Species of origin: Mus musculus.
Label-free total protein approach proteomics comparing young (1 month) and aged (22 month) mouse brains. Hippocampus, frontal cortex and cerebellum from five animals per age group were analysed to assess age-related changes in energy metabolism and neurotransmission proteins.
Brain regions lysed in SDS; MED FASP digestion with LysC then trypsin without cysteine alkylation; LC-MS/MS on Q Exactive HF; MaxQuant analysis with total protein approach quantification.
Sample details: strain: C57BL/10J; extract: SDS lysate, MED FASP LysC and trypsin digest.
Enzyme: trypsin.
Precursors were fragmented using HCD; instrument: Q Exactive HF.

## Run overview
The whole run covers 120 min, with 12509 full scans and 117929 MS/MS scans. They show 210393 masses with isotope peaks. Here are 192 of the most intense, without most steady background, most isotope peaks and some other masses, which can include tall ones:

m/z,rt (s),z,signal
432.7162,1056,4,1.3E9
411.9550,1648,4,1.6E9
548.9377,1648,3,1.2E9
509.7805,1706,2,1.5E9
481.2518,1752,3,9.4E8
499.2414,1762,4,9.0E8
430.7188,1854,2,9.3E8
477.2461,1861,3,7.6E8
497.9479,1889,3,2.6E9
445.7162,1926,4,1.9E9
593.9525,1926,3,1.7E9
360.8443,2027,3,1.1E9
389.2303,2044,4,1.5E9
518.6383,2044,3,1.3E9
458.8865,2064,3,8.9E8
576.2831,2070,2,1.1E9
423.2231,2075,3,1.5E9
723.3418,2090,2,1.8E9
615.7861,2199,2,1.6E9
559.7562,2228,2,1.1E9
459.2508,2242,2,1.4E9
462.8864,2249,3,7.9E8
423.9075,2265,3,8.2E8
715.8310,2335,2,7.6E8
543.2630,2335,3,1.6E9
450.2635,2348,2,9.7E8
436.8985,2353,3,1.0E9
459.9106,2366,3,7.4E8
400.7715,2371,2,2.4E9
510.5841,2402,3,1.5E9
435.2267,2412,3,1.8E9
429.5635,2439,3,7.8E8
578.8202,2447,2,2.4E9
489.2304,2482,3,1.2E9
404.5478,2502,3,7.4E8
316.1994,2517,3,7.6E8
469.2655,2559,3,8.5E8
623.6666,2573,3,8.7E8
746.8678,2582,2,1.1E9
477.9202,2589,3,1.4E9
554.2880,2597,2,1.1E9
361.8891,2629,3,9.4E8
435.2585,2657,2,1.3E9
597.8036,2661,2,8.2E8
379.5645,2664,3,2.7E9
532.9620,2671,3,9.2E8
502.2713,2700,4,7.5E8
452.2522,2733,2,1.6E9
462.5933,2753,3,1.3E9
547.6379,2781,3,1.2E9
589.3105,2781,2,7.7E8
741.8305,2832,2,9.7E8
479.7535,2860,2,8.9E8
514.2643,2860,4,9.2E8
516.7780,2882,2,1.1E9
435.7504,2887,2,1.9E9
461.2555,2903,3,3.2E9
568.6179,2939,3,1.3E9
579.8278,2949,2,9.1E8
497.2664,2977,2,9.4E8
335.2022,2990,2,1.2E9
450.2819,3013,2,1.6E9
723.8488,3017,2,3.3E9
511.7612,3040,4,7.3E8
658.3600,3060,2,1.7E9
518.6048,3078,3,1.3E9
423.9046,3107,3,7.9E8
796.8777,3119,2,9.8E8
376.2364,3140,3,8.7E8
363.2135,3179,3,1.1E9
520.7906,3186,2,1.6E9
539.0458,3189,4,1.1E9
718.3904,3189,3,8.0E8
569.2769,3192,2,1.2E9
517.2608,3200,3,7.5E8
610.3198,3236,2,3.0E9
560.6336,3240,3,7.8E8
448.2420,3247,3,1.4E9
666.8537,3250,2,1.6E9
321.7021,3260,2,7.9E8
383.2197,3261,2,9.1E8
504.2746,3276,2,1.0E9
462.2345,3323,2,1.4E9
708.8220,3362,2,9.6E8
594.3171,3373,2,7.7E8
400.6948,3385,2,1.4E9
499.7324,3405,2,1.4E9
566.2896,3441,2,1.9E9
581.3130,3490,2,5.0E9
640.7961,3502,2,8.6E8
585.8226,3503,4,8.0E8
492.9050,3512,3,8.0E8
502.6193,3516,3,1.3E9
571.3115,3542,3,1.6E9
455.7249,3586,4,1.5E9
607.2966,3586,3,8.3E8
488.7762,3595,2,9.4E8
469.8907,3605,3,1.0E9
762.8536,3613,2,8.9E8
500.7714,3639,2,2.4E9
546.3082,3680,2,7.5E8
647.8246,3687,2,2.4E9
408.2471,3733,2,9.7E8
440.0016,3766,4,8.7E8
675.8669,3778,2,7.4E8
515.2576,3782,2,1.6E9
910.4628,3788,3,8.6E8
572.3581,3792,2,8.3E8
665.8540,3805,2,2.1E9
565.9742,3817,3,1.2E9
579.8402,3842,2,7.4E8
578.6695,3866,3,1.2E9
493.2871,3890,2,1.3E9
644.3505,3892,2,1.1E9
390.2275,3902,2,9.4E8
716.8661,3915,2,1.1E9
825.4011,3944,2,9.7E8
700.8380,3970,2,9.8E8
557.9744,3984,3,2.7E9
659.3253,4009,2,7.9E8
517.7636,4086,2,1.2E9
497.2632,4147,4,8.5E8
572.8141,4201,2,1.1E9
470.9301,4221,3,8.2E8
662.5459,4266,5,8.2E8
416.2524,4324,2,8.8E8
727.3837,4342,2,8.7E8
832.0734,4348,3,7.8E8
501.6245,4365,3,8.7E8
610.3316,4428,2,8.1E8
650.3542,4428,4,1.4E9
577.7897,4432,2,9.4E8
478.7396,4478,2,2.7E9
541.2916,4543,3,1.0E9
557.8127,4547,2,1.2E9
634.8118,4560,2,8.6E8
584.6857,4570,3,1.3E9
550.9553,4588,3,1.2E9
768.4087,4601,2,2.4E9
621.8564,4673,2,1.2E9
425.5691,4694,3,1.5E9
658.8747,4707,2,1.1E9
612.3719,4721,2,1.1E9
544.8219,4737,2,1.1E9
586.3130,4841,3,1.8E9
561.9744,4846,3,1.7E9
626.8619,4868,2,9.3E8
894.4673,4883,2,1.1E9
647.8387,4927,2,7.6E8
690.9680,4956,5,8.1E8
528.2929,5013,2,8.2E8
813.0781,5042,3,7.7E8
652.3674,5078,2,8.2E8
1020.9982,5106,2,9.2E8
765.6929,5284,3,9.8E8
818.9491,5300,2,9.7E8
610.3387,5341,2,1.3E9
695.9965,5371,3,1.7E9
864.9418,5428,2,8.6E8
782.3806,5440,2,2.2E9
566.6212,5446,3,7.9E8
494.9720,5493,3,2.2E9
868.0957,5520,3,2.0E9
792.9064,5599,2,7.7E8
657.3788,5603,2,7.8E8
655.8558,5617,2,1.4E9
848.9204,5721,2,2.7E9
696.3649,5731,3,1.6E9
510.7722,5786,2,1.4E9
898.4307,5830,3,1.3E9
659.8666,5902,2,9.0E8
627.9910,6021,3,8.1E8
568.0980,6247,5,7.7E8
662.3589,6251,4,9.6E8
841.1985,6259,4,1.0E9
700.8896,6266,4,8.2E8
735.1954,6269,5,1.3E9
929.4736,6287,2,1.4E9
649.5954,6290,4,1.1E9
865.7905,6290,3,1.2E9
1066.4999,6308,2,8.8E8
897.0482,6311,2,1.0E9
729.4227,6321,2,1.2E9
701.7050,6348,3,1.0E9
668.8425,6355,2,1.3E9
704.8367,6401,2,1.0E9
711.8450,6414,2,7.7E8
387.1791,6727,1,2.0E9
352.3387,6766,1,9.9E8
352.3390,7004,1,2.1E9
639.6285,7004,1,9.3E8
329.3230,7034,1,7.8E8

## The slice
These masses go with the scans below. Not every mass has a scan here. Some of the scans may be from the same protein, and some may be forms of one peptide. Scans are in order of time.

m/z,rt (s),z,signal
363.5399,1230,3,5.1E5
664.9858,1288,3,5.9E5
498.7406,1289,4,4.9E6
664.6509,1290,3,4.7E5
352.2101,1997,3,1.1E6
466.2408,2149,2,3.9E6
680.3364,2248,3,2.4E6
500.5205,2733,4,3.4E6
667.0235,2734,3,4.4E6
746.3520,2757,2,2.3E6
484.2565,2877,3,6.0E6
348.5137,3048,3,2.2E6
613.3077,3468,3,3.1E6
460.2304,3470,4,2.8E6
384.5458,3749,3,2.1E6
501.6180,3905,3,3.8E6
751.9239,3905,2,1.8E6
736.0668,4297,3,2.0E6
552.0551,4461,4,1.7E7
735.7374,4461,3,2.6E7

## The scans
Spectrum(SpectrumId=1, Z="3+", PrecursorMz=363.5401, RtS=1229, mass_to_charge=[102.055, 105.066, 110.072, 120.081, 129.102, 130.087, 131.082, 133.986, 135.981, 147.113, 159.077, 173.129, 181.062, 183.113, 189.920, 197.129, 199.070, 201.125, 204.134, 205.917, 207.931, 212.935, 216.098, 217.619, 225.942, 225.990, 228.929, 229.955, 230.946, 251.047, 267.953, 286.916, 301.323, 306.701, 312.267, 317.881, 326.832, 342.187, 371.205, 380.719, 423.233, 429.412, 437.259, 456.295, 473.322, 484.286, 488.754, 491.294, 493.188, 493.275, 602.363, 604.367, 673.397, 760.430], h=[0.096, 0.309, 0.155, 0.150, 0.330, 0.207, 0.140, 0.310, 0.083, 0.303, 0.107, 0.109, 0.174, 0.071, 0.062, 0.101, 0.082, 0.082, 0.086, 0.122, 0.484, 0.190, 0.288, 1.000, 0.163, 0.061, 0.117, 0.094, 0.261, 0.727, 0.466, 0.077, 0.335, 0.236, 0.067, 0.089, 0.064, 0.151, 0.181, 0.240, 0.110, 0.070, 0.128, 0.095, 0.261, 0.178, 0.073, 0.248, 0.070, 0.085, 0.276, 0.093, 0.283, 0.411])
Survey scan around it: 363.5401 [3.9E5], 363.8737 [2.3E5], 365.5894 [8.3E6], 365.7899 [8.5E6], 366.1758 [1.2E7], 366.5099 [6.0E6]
Assignments: 102.06 [imm E], 129.10 [y1-H2O], 130.09 [y1-NH3], 147.11 [y1], 199.07 [b2-NH3], 216.10 [b2], 380.72 [y7++], 437.26 [y8++], 456.30 [y4-NH3], 473.32 [y4], 602.36 [y5], 673.40 [y6], 760.43 [y7]
Likeliest peptide: SQISAEARVK - 0.99
Source protein: Girdin (Ccdc88a, Q5SNZ0)

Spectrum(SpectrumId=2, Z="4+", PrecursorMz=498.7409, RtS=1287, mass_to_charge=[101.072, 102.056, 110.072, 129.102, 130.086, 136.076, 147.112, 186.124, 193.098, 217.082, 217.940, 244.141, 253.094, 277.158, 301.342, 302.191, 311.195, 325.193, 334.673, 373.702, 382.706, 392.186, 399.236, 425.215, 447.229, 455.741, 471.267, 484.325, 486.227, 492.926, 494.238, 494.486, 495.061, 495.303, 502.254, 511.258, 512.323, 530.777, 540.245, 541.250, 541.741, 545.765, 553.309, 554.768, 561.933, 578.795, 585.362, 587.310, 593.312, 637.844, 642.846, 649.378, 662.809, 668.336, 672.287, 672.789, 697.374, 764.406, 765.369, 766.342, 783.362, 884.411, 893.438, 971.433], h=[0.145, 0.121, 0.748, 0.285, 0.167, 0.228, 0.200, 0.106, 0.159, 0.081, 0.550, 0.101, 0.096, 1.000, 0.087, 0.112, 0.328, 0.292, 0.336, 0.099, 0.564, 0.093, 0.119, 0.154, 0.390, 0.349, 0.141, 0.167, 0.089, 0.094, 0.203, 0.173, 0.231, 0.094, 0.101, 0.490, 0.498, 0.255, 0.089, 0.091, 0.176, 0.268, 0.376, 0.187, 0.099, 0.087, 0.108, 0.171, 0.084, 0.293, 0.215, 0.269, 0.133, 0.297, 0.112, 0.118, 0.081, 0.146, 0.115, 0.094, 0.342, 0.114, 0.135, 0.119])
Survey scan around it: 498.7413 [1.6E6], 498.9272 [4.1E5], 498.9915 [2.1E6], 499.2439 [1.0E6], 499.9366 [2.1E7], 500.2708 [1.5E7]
Assignments: 101.07 [imm Q], 102.06 [a1], 110.07 [imm H], 129.10 [y1-H2O], 130.09 [y1-NH3], 136.08 [imm Y], 147.11 [y1], 217.08 [internal-TD], 244.14 [internal-SR], 253.09 [internal-HD], 277.16 [y4++], 325.19 [b5++], 334.67 [y5++], 373.70 [b6-H2O++], 382.71 [b6++], 392.19 [y6++], 399.24 [b3], 447.23 [b7++], 484.33 [a4], 486.23 [y8++], 494.24 [p-H2O++++], 494.49 [p-NH3++++], 502.25 [b8-H2O++], 511.26 [b8++], 512.32 [b4], 541.25 [y9-H2O++], 541.74 [y9-NH3++], 545.77 [b9-H2O++], 553.31 [y4], 554.77 [b9++], 649.38 [b5], 662.81 [b11++], 668.34 [y5], 672.29 [y11++], 672.79 [y11++ iso1], 764.41 [b6], 766.34 [y6-NH3], 783.36 [y6], 884.41 [y7], 893.44 [b7], 971.43 [y8]
Likeliest peptide: ERLLHDEQSTDDSRYK - 0.98
Source protein: Girdin (Ccdc88a, Q5SNZ0)

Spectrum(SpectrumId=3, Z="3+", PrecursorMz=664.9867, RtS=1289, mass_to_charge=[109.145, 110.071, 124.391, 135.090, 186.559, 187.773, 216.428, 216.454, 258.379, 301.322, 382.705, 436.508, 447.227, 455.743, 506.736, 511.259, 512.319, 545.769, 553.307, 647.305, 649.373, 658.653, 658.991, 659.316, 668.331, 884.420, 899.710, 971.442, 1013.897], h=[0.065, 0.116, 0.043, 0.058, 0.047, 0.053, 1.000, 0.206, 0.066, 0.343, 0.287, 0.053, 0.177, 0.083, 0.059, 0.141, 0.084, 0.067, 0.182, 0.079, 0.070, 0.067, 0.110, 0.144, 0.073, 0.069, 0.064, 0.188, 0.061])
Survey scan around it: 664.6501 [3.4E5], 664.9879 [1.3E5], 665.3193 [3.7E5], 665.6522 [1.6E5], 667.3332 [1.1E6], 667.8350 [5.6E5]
Assignments: 110.07 [imm H], 382.71 [b6++], 447.23 [b7++], 511.26 [b8++], 512.32 [b4], 545.77 [b9-H2O++], 553.31 [y4], 649.37 [b5], 658.65 [p-H2O+++], 658.99 [p-H2O+++ iso1], 668.33 [y5], 884.42 [y7], 971.44 [y8]
Likeliest peptide: ERLLHDEQSTDDSRYK with an M+1 precursor - 0.99
Source protein: Girdin (Ccdc88a, Q5SNZ0)

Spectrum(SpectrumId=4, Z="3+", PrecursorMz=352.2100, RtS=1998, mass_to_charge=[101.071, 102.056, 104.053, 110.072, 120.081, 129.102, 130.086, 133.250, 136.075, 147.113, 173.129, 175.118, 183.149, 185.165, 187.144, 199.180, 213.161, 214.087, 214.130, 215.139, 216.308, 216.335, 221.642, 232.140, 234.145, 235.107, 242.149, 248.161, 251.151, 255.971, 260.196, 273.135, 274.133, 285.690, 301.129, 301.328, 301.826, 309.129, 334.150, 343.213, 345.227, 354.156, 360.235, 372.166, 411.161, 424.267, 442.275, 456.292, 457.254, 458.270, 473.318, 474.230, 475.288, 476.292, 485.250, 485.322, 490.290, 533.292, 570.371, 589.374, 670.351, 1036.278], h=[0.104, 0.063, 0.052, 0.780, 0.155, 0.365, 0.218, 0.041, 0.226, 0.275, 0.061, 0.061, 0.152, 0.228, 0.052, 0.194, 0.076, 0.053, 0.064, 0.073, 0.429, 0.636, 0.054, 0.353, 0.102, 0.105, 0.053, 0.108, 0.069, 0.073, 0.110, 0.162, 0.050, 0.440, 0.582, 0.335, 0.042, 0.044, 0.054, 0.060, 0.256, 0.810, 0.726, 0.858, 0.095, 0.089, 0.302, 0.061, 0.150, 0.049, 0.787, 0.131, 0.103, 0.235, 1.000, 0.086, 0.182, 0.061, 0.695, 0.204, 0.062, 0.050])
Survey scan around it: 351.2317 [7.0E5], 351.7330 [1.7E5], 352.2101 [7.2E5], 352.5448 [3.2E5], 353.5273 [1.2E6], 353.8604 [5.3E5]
Assignments: 110.07 [imm H], 129.10 [y1-H2O], 130.09 [y1-NH3], 136.08 [imm Y], 147.11 [y1], 214.13 [internal-GR], 235.11 [internal-YA], 273.14 [a2], 285.69 [y5++], 301.13 [b2], 354.16 [b3-H2O], 360.24 [y3], 372.17 [b3], 424.27 [internal-PLGR], 456.29 [y4-NH3], 457.25 [a4], 473.32 [y4], 485.25 [b4], 570.37 [y5]
Likeliest peptide: HYALPLGRK - 0.99
Source protein: Small ribosomal subunit protein eS8 (Rps8, P62242)

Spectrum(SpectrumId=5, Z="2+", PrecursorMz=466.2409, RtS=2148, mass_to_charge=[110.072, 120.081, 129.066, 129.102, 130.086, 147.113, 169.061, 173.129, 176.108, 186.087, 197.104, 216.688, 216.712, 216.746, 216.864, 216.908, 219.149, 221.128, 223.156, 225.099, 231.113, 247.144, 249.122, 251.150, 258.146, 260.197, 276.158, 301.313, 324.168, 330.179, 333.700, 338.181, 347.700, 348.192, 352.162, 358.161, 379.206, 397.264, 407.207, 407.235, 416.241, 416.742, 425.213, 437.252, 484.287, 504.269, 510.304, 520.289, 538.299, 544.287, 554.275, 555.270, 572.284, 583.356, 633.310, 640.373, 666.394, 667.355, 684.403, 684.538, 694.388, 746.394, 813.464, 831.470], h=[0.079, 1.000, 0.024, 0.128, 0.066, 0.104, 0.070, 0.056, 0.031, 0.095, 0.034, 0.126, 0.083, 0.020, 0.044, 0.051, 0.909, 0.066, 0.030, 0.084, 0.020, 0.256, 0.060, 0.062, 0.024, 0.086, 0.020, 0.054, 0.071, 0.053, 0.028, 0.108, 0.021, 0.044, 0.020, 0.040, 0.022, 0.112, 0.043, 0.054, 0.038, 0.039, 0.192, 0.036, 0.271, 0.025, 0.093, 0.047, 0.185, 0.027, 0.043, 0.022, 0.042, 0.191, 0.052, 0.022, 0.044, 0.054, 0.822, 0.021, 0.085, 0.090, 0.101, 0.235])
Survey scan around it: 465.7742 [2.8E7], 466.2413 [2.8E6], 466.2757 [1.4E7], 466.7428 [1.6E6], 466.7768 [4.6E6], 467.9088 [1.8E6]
Assignments: 129.10 [y1-H2O], 130.09 [y1-NH3], 147.11 [y1], 169.06 [b2-NH3], 186.09 [b2], 258.15 [y2-H2O], 276.16 [y2], 504.27 [y4], 633.31 [y5], 746.39 [y6]
Likeliest peptide: GQLEDLEK - 0.90
Source protein: Girdin (Ccdc88a, Q5SNZ0)
Probable second peptide in the scan: VFTVSHIK, charge 2, m/z 465.77; its peaks: 247.14 [b2], 260.20 [y2], 348.19 [b3], 484.29 [y4], 583.36 [y5], 684.40 [y6], 831.47 [y7]

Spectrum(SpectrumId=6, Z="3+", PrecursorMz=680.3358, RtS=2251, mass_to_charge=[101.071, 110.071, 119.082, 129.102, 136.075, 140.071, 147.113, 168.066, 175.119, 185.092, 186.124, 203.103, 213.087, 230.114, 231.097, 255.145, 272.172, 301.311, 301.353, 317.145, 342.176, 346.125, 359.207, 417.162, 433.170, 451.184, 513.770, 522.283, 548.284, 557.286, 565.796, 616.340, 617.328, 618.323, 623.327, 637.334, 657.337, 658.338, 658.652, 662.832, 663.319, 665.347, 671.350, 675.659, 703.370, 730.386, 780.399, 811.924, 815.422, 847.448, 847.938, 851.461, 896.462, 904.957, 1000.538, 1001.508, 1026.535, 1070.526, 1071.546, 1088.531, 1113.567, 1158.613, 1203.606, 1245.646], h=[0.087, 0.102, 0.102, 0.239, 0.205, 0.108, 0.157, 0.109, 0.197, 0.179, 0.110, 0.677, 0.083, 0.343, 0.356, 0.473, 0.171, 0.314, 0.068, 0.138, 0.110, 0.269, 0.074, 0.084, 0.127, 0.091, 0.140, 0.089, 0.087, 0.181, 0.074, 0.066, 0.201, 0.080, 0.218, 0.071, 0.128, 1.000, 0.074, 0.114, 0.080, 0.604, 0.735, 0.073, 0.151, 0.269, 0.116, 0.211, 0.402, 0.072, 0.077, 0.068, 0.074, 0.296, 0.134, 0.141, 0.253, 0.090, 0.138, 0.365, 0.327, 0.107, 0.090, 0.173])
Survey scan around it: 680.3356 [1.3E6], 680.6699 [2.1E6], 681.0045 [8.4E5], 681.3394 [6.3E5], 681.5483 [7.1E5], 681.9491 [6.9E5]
Assignments: 101.07 [imm Q], 129.10 [y1-H2O], 136.08 [imm Y], 147.11 [y1], 186.12 [y2-H2O], 203.10 [a2], 213.09 [b2-H2O], 231.10 [b2], 317.15 [internal-STQ], 346.13 [b3], 417.16 [b4], 451.18 [internal-DAYT], 617.33 [y6], 623.33 [y13++], 671.35 [y14-NH3++], 730.39 [y15++], 811.92 [y16++], 815.42 [y8], 847.45 [y17++], 904.96 [y18++], 1000.54 [y10], 1158.61 [y12], 1245.65 [y13]
Likeliest peptide: TEDAYTISSAGKPTPSTQGK - 0.99
Source protein: Girdin (Ccdc88a, Q5SNZ0)

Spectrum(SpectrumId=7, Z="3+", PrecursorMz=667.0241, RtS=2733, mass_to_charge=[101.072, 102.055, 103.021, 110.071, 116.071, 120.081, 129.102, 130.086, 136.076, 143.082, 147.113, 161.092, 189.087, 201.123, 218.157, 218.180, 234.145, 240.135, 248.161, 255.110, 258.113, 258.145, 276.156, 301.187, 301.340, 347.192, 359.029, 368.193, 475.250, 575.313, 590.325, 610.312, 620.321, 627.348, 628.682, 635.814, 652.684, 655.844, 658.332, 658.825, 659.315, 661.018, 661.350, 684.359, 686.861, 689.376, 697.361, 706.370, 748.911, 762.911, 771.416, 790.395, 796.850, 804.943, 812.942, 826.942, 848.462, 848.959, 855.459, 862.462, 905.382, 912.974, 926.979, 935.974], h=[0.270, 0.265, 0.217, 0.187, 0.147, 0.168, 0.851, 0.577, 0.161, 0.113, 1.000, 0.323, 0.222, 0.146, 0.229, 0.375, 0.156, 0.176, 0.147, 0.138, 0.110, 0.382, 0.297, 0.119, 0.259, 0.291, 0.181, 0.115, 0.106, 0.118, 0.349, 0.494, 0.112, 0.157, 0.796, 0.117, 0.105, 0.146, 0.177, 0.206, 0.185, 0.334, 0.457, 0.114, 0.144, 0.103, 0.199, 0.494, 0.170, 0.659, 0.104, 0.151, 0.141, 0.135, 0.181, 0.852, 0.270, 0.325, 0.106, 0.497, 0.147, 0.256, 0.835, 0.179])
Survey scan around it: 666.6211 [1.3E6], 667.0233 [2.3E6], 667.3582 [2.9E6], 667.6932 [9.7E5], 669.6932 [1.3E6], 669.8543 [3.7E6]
Assignments: 101.07 [imm Q], 102.06 [imm E], 129.10 [y1-H2O], 130.09 [y1-NH3], 147.11 [y1], 255.11 [b2-NH3], 258.15 [y2-H2O], 276.16 [y2], 347.19 [y3], 368.19 [b3-NH3], 475.25 [y4], 610.31 [b5-NH3], 620.32 [b10++], 627.35 [b5], 628.68 [y16+++], 655.84 [b11++], 661.02 [p-H2O+++], 661.35 [p-NH3+++], 686.86 [y12++], 689.38 [y6], 697.36 [b12-H2O++], 706.37 [b12++], 762.91 [b13++], 826.94 [b14++], 855.46 [b7], 862.46 [b15++], 926.98 [b16++]
Likeliest peptide: DRLIEVERNNATLQAEK - 0.99
Source protein: Girdin (Ccdc88a, Q5SNZ0)

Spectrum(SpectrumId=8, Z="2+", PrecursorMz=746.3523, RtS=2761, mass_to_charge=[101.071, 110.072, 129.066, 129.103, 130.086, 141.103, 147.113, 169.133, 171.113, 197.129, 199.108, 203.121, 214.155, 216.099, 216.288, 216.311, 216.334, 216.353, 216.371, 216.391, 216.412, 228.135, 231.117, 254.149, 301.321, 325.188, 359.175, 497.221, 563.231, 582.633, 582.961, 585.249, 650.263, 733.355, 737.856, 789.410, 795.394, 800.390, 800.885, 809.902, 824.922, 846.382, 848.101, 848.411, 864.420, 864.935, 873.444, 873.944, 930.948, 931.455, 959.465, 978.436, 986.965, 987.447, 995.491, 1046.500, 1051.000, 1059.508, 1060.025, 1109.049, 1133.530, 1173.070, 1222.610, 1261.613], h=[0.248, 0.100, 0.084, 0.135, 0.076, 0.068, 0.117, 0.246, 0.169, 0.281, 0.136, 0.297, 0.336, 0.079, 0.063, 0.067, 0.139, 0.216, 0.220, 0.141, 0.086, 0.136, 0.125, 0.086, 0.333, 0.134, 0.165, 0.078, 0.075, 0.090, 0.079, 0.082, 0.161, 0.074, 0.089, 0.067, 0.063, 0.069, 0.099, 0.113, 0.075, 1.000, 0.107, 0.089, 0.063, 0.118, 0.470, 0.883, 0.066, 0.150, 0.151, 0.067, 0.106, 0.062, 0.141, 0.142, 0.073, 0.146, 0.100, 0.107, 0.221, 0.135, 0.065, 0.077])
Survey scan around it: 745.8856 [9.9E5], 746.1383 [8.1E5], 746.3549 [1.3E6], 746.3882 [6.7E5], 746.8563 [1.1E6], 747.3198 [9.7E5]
Assignments: 101.07 [imm Q], 129.10 [y1-H2O], 130.09 [y1-NH3], 147.11 [y1], 203.12 [a2], 231.12 [b2], 359.18 [b3], 563.23 [y5], 585.25 [internal-PVSGED], 650.26 [y6], 846.38 [y8], 959.47 [y9], 1046.50 [y10], 1133.53 [y11]
Likeliest peptide: MVQSSIPVSGEDDK - 0.99
Source protein: Girdin (Ccdc88a, Q5SNZ0)

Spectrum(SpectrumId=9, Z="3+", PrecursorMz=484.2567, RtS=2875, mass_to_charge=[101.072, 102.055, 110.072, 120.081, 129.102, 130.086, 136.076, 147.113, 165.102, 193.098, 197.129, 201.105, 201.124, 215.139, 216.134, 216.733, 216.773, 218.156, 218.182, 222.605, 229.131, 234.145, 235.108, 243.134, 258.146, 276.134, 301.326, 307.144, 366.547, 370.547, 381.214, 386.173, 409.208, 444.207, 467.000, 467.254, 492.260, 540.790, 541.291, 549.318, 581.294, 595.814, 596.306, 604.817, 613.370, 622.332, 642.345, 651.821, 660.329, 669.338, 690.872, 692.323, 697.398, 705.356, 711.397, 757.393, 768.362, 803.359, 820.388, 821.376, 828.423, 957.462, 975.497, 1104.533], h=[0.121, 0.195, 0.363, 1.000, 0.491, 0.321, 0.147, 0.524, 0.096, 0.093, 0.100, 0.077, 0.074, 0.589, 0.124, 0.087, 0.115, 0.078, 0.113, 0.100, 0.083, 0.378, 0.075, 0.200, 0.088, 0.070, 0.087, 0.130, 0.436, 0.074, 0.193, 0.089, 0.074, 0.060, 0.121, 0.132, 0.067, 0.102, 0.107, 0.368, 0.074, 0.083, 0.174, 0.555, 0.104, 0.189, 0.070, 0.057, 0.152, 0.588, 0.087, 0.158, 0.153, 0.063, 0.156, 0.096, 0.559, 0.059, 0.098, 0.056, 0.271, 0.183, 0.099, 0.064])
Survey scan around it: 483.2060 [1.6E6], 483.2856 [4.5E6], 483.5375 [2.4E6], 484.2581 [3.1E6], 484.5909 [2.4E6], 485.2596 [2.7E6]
Assignments: 101.07 [imm Q], 102.06 [imm E], 120.08 [imm F], 129.10 [y1-H2O], 130.09 [y1-NH3], 147.11 [y1], 215.14 [a2], 216.13 [y2-H2O], 234.15 [y2], 235.11 [internal-FS], 243.13 [b2], 381.21 [y3], 540.79 [y9++], 541.29 [y9++ iso1], 581.29 [y5], 595.81 [y10-H2O++], 596.31 [y10-NH3++], 604.82 [y10++], 660.33 [y11-H2O++], 669.34 [y11++], 692.32 [y6-H2O]
Likeliest peptide: LEQTRLEAEFSK - 0.99
Source protein: Girdin (Ccdc88a, Q5SNZ0)

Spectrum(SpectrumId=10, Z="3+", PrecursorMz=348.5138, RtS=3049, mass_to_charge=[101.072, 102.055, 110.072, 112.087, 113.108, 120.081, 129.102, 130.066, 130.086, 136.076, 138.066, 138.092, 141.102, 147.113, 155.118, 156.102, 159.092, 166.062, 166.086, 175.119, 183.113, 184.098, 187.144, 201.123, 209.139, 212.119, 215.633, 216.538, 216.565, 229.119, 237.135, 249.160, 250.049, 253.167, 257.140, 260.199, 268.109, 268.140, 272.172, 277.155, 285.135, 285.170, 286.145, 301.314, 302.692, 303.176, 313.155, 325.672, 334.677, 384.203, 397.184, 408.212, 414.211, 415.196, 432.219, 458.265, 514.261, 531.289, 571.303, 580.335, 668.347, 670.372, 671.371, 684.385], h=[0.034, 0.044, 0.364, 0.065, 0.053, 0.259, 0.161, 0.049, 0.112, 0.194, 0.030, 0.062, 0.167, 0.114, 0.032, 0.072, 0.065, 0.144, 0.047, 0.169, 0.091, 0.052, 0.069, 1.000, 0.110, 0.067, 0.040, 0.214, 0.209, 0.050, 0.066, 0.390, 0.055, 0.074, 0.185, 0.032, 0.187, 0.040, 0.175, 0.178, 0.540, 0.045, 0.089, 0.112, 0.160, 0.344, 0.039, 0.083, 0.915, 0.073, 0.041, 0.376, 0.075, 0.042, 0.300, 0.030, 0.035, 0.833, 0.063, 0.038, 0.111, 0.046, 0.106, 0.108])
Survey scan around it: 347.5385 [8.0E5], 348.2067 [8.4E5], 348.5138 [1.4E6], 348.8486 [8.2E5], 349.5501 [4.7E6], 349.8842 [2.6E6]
Assignments: 101.07 [imm Q], 102.06 [imm E], 110.07 [imm H], 112.09 [imm R-NH3], 120.08 [imm F], 175.12 [y1], 201.12 [a2], 209.14 [internal-HV-CO], 229.12 [b2], 237.14 [internal-HV], 257.14 [y4-H2O++], 285.14 [internal-FH], 303.18 [y2], 325.67 [y5-H2O++], 334.68 [y5++], 384.20 [internal-FHV], 408.21 [y6++], 414.21 [y3-H2O], 415.20 [y3-NH3], 432.22 [y3], 514.26 [y4-NH3], 531.29 [y4], 668.35 [y5]
Likeliest peptide: DLFHVEQR - 0.99
Source protein: Girdin (Ccdc88a, Q5SNZ0)

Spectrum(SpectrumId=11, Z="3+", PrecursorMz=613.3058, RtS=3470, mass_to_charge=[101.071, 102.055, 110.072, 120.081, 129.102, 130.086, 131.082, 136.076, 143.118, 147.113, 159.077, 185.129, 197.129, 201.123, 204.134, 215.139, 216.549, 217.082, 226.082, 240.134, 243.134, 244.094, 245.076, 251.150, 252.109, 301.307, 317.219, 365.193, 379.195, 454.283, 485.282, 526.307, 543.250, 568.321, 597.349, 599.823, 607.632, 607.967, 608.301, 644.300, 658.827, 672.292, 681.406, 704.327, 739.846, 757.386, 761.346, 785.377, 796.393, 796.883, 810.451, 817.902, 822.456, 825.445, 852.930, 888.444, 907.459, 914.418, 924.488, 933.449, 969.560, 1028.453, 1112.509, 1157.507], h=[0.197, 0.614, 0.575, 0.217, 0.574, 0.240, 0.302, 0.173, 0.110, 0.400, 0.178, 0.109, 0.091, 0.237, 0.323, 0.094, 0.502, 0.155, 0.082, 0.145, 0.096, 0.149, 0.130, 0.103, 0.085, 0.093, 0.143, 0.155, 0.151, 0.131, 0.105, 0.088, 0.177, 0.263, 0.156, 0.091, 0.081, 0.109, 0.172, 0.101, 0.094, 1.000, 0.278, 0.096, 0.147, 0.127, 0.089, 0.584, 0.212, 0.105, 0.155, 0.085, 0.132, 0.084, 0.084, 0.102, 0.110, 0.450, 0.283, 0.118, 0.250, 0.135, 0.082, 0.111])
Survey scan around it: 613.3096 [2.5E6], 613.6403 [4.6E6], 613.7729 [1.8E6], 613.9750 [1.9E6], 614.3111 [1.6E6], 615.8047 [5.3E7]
Assignments: 102.06 [imm E], 110.07 [imm H], 129.10 [y1-H2O], 130.09 [y1-NH3], 147.11 [y1], 159.08 [a2], 204.13 [y2], 215.14 [internal-EL-CO], 226.08 [internal-EN-H2O], 243.13 [internal-EL], 244.09 [internal-EN], 251.15 [internal-HL], 252.11 [internal-NH], 317.22 [y3], 365.19 [internal-LNH], 454.28 [y4], 543.25 [b5], 568.32 [y5], 607.63 [p-NH3+++], 607.97 [p-NH3+++ iso1], 608.30 [p-NH3+++ iso2], 644.30 [a6], 672.29 [b6], 681.41 [y6], 704.33 [y12-NH3++], 739.85 [y13-NH3++], 757.39 [a7], 761.35 [b13++], 785.38 [b7], 810.45 [y7], 817.90 [b14++], 907.46 [y8-NH3], 914.42 [b8], 924.49 [y8], 1028.45 [b9], 1157.51 [b10]
Likeliest peptide: GERAEELENELNHLGK - 0.99
Source protein: Girdin (Ccdc88a, Q5SNZ0)

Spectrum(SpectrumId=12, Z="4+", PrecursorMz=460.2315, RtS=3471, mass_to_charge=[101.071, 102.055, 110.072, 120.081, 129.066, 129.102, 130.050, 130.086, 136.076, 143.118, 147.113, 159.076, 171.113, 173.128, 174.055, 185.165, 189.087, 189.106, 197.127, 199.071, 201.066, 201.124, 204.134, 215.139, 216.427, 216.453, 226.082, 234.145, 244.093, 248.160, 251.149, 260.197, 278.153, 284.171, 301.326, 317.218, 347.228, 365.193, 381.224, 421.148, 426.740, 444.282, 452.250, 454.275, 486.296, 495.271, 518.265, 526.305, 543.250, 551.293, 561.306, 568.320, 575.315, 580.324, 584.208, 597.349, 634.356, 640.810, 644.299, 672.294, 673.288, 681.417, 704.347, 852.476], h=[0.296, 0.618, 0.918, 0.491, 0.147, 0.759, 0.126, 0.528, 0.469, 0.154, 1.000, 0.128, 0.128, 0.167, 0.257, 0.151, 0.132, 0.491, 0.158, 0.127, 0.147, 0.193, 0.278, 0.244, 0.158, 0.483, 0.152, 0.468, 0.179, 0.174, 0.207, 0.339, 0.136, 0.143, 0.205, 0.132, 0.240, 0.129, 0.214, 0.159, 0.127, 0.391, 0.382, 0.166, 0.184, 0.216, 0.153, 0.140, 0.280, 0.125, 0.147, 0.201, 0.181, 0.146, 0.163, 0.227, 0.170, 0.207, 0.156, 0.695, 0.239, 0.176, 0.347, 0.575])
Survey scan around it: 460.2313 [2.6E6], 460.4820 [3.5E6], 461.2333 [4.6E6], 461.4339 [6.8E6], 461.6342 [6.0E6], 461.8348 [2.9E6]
Same neutral mass as scan 11, in a different charge state and at about the same time. Shared peaks include that scan's b5, b6, y1, y2, y3, y4 and y5.
Assignments: 102.06 [imm E], 110.07 [imm H], 129.10 [y1-H2O], 130.09 [y1-NH3], 147.11 [y1], 159.08 [a2], 204.13 [y2], 317.22 [y3], 365.19 [internal-LNH], 454.28 [y4], 518.27 [y9-H2O++], 543.25 [b5], 568.32 [y5], 644.30 [a6], 672.29 [b6], 704.35 [y12-NH3++]
Likeliest peptide: GERAEELENELNHLGK - 0.99
Source protein: Girdin (Ccdc88a, Q5SNZ0)

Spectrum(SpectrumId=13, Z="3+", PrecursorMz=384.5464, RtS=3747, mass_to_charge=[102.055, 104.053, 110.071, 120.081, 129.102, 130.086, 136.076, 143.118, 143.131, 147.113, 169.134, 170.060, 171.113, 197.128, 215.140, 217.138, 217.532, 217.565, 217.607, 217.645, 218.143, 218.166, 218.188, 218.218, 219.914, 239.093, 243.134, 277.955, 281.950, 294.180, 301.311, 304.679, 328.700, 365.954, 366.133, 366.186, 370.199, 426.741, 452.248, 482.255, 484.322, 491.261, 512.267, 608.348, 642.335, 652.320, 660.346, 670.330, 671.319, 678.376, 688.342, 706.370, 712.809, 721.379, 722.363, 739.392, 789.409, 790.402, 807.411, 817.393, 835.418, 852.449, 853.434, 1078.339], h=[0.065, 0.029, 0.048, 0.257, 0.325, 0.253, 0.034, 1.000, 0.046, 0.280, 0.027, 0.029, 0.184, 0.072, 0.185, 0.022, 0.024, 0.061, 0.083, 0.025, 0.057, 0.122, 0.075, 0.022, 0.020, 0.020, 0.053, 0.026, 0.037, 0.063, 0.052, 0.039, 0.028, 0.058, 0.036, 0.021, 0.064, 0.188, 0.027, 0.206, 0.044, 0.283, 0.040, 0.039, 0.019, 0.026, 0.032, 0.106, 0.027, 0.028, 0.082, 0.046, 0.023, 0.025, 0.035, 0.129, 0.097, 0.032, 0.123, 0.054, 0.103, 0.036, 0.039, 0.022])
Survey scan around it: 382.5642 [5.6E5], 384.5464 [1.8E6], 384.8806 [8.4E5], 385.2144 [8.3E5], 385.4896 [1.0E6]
Assignments: 102.06 [imm E], 104.05 [imm M], 120.08 [imm F], 129.10 [y1-H2O], 130.09 [y1-NH3], 143.12 [a2], 147.11 [y1], 171.11 [b2], 215.14 [internal-LE-CO], 243.13 [internal-LE], 294.18 [y2], 304.68 [y5++], 370.20 [y6++], 426.74 [y7++], 452.25 [y4], 482.26 [y8-H2O++], 491.26 [y8++], 608.35 [y5], 721.38 [y6-H2O], 722.36 [y6-NH3], 739.39 [y6]
Likeliest peptide: GLELMRASFK - 0.99
Source protein: Girdin (Ccdc88a, Q5SNZ0)

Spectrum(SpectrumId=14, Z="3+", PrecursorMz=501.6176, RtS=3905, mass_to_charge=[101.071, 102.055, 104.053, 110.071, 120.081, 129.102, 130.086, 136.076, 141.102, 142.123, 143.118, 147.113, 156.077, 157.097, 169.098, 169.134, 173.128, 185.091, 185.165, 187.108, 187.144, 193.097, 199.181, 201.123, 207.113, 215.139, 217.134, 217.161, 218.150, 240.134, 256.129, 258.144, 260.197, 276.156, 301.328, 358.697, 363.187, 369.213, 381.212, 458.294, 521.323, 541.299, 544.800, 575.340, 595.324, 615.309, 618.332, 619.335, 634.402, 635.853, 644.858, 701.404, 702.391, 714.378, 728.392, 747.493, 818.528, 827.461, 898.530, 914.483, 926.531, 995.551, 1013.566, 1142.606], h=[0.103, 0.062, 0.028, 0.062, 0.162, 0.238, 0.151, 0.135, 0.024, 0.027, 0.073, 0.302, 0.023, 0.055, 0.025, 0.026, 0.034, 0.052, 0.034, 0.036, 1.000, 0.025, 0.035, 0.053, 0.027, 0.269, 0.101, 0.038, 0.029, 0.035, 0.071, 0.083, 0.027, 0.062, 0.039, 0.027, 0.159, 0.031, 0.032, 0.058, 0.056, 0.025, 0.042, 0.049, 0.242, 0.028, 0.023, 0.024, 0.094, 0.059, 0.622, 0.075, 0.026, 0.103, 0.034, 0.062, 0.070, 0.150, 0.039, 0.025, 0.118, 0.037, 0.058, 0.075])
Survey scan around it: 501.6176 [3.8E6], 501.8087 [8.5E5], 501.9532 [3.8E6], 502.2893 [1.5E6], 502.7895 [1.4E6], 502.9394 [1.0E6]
Assignments: 102.06 [imm E], 129.10 [y1-H2O], 130.09 [y1-NH3], 147.11 [y1], 169.10 [internal-VS-H2O], 173.13 [internal-VT-CO], 187.11 [internal-VS], 187.14 [a2], 201.12 [internal-VT], 215.14 [b2], 258.14 [y2-H2O], 276.16 [y2], 363.19 [y3], 544.80 [y9++], 575.34 [y5], 595.32 [y10++], 635.85 [y11-H2O++], 644.86 [y11++], 701.40 [y12++]
Likeliest peptide: TLVTLREDLVSEK - 0.99
Source protein: Girdin (Ccdc88a, Q5SNZ0)

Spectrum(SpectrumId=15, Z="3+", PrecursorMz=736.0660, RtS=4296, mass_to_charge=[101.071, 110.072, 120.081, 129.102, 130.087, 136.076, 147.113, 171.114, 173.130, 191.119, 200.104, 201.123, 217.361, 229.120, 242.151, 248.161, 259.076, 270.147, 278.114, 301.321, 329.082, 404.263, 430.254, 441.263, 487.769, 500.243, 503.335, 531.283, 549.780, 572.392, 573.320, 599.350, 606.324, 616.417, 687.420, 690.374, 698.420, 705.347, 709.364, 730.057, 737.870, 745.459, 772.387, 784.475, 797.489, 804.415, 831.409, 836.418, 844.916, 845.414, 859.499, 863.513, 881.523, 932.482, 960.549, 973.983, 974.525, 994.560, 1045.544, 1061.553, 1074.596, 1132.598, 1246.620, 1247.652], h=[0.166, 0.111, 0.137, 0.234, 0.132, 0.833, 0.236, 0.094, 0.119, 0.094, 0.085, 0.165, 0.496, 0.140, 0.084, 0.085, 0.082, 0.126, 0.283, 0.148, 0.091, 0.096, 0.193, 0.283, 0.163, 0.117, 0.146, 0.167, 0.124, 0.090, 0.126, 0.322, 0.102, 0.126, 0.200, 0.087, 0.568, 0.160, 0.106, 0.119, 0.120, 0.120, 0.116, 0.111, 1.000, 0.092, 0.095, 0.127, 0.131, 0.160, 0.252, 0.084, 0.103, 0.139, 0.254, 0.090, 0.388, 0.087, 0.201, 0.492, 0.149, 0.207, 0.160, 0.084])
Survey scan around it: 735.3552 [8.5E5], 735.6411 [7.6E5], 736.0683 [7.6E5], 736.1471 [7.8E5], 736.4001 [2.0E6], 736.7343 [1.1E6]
Assignments: 129.10 [y1-H2O], 130.09 [y1-NH3], 136.08 [imm Y], 147.11 [y1], 201.12 [internal-ID-CO], 229.12 [internal-ID], 248.16 [y2], 278.11 [internal-YN], 404.26 [y3], 430.25 [y7++], 487.77 [y8++], 503.34 [y4], 531.28 [y9++], 573.32 [b10++], 599.35 [b5], 616.42 [y5], 698.42 [b6], 705.35 [y12++], 730.06 [p-H2O+++], 745.46 [y6], 797.49 [b7], 804.42 [y14++], 859.50 [y7], 960.55 [b8], 974.53 [y8], 1061.55 [y9], 1074.60 [b9], 1132.60 [y10], 1246.62 [y11]
Likeliest peptide: TRIIDVVYNASN[+0.9840]NELVRTK - 0.98
Source protein: Small ribosomal subunit protein eS8 (Rps8, P62242)

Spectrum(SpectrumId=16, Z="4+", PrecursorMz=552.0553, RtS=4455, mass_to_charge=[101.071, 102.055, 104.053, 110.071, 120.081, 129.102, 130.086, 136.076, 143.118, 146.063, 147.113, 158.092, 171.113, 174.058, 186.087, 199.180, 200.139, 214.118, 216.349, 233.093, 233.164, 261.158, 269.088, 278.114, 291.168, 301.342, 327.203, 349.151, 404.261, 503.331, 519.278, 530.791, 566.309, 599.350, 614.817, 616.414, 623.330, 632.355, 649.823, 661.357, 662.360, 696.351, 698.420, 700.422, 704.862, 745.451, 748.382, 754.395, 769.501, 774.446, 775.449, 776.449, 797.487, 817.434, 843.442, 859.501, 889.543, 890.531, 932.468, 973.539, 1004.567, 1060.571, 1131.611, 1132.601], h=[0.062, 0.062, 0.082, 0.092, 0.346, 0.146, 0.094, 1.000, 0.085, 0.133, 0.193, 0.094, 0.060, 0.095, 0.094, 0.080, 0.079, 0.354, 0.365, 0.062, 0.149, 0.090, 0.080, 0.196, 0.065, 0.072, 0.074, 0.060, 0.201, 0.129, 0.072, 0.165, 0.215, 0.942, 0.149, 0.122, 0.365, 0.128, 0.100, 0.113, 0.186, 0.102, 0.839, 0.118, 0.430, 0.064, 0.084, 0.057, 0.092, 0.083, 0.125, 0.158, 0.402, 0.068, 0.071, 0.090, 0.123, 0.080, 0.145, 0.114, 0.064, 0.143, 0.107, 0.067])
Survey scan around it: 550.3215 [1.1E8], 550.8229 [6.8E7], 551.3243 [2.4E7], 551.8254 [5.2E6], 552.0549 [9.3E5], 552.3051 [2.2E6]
Compared with scan 15, this peptide measures about 0.98 Da lighter. Shared peaks include that scan's b6, b7, y1, y3, y4, y5, y6 and y7. Moved by the same mass, divided by the ion's charge: that scan's y8 to 973.54, y9 to 1060.57, y9++ to 530.79, y10 to 1131.61, y12++ to 704.86.
Assignments: 102.06 [imm E], 129.10 [y1-H2O], 130.09 [y1-NH3], 136.08 [imm Y], 147.11 [y1], 158.09 [internal-NA-CO], 186.09 [internal-NA], 278.11 [internal-YN], 349.15 [internal-YNA], 404.26 [y3], 503.33 [y4], 530.79 [y9++], 566.31 [y10++], 599.35 [b5], 614.82 [y11-NH3++], 616.41 [y5], 623.33 [y11++], 696.35 [y12-NH3++], 698.42 [b6], 704.86 [y12++], 745.45 [y6], 754.40 [y13++], 797.49 [b7], 859.50 [y7], 973.54 [y8], 1060.57 [y9], 1131.61 [y10]
Likeliest peptide: TRIIDVVYNASNNELVRTK - 0.99
Source protein: Small ribosomal subunit protein eS8 (Rps8, P62242)

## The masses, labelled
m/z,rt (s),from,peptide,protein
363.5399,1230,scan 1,SQISAEARVK,Ccdc88a
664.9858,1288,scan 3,ERLLHDEQSTDDSRYK with an M+1 precursor,Ccdc88a
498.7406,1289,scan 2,ERLLHDEQSTDDSRYK,Ccdc88a
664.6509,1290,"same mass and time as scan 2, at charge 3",ERLLHDEQSTDDSRYK,Ccdc88a
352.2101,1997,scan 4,HYALPLGRK,Rps8
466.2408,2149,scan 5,GQLEDLEK,Ccdc88a
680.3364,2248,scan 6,TEDAYTISSAGKPTPSTQGK,Ccdc88a
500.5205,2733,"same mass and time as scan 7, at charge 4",DRLIEVERNNATLQAEK,Ccdc88a
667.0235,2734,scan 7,DRLIEVERNNATLQAEK,Ccdc88a
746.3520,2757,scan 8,MVQSSIPVSGEDDK,Ccdc88a
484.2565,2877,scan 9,LEQTRLEAEFSK,Ccdc88a
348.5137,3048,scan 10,DLFHVEQR,Ccdc88a
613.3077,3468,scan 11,GERAEELENELNHLGK,Ccdc88a
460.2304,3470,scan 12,GERAEELENELNHLGK,Ccdc88a
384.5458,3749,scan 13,GLELMRASFK,Ccdc88a
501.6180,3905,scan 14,TLVTLREDLVSEK,Ccdc88a
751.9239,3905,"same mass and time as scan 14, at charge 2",TLVTLREDLVSEK,Ccdc88a
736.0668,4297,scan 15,TRIIDVVYNASN[+0.9840]NELVRTK,Rps8
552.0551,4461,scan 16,TRIIDVVYNASNNELVRTK,Rps8
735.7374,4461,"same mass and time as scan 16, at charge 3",TRIIDVVYNASNNELVRTK,Rps8

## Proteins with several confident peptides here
- Scans 1, 2, 3, 5, 6, 7, 8, 9, 10, 11, 12, 13 and 14: 11 peptides of Girdin (Ccdc88a, Q5SNZ0). These scans cover residues 574-583, 624-639, 740-749, 903-915, 940-955, 1016-1029, 1046-1062, 1210-1217, 1280-1291, 1350-1357 and 1763-1782 of its 1873 residues.
- Scans 4, 15 and 16: 2 peptides of Small ribosomal subunit protein eS8 (Rps8, P62242). These scans cover residues 76-94 and 116-124 of its 208 residues.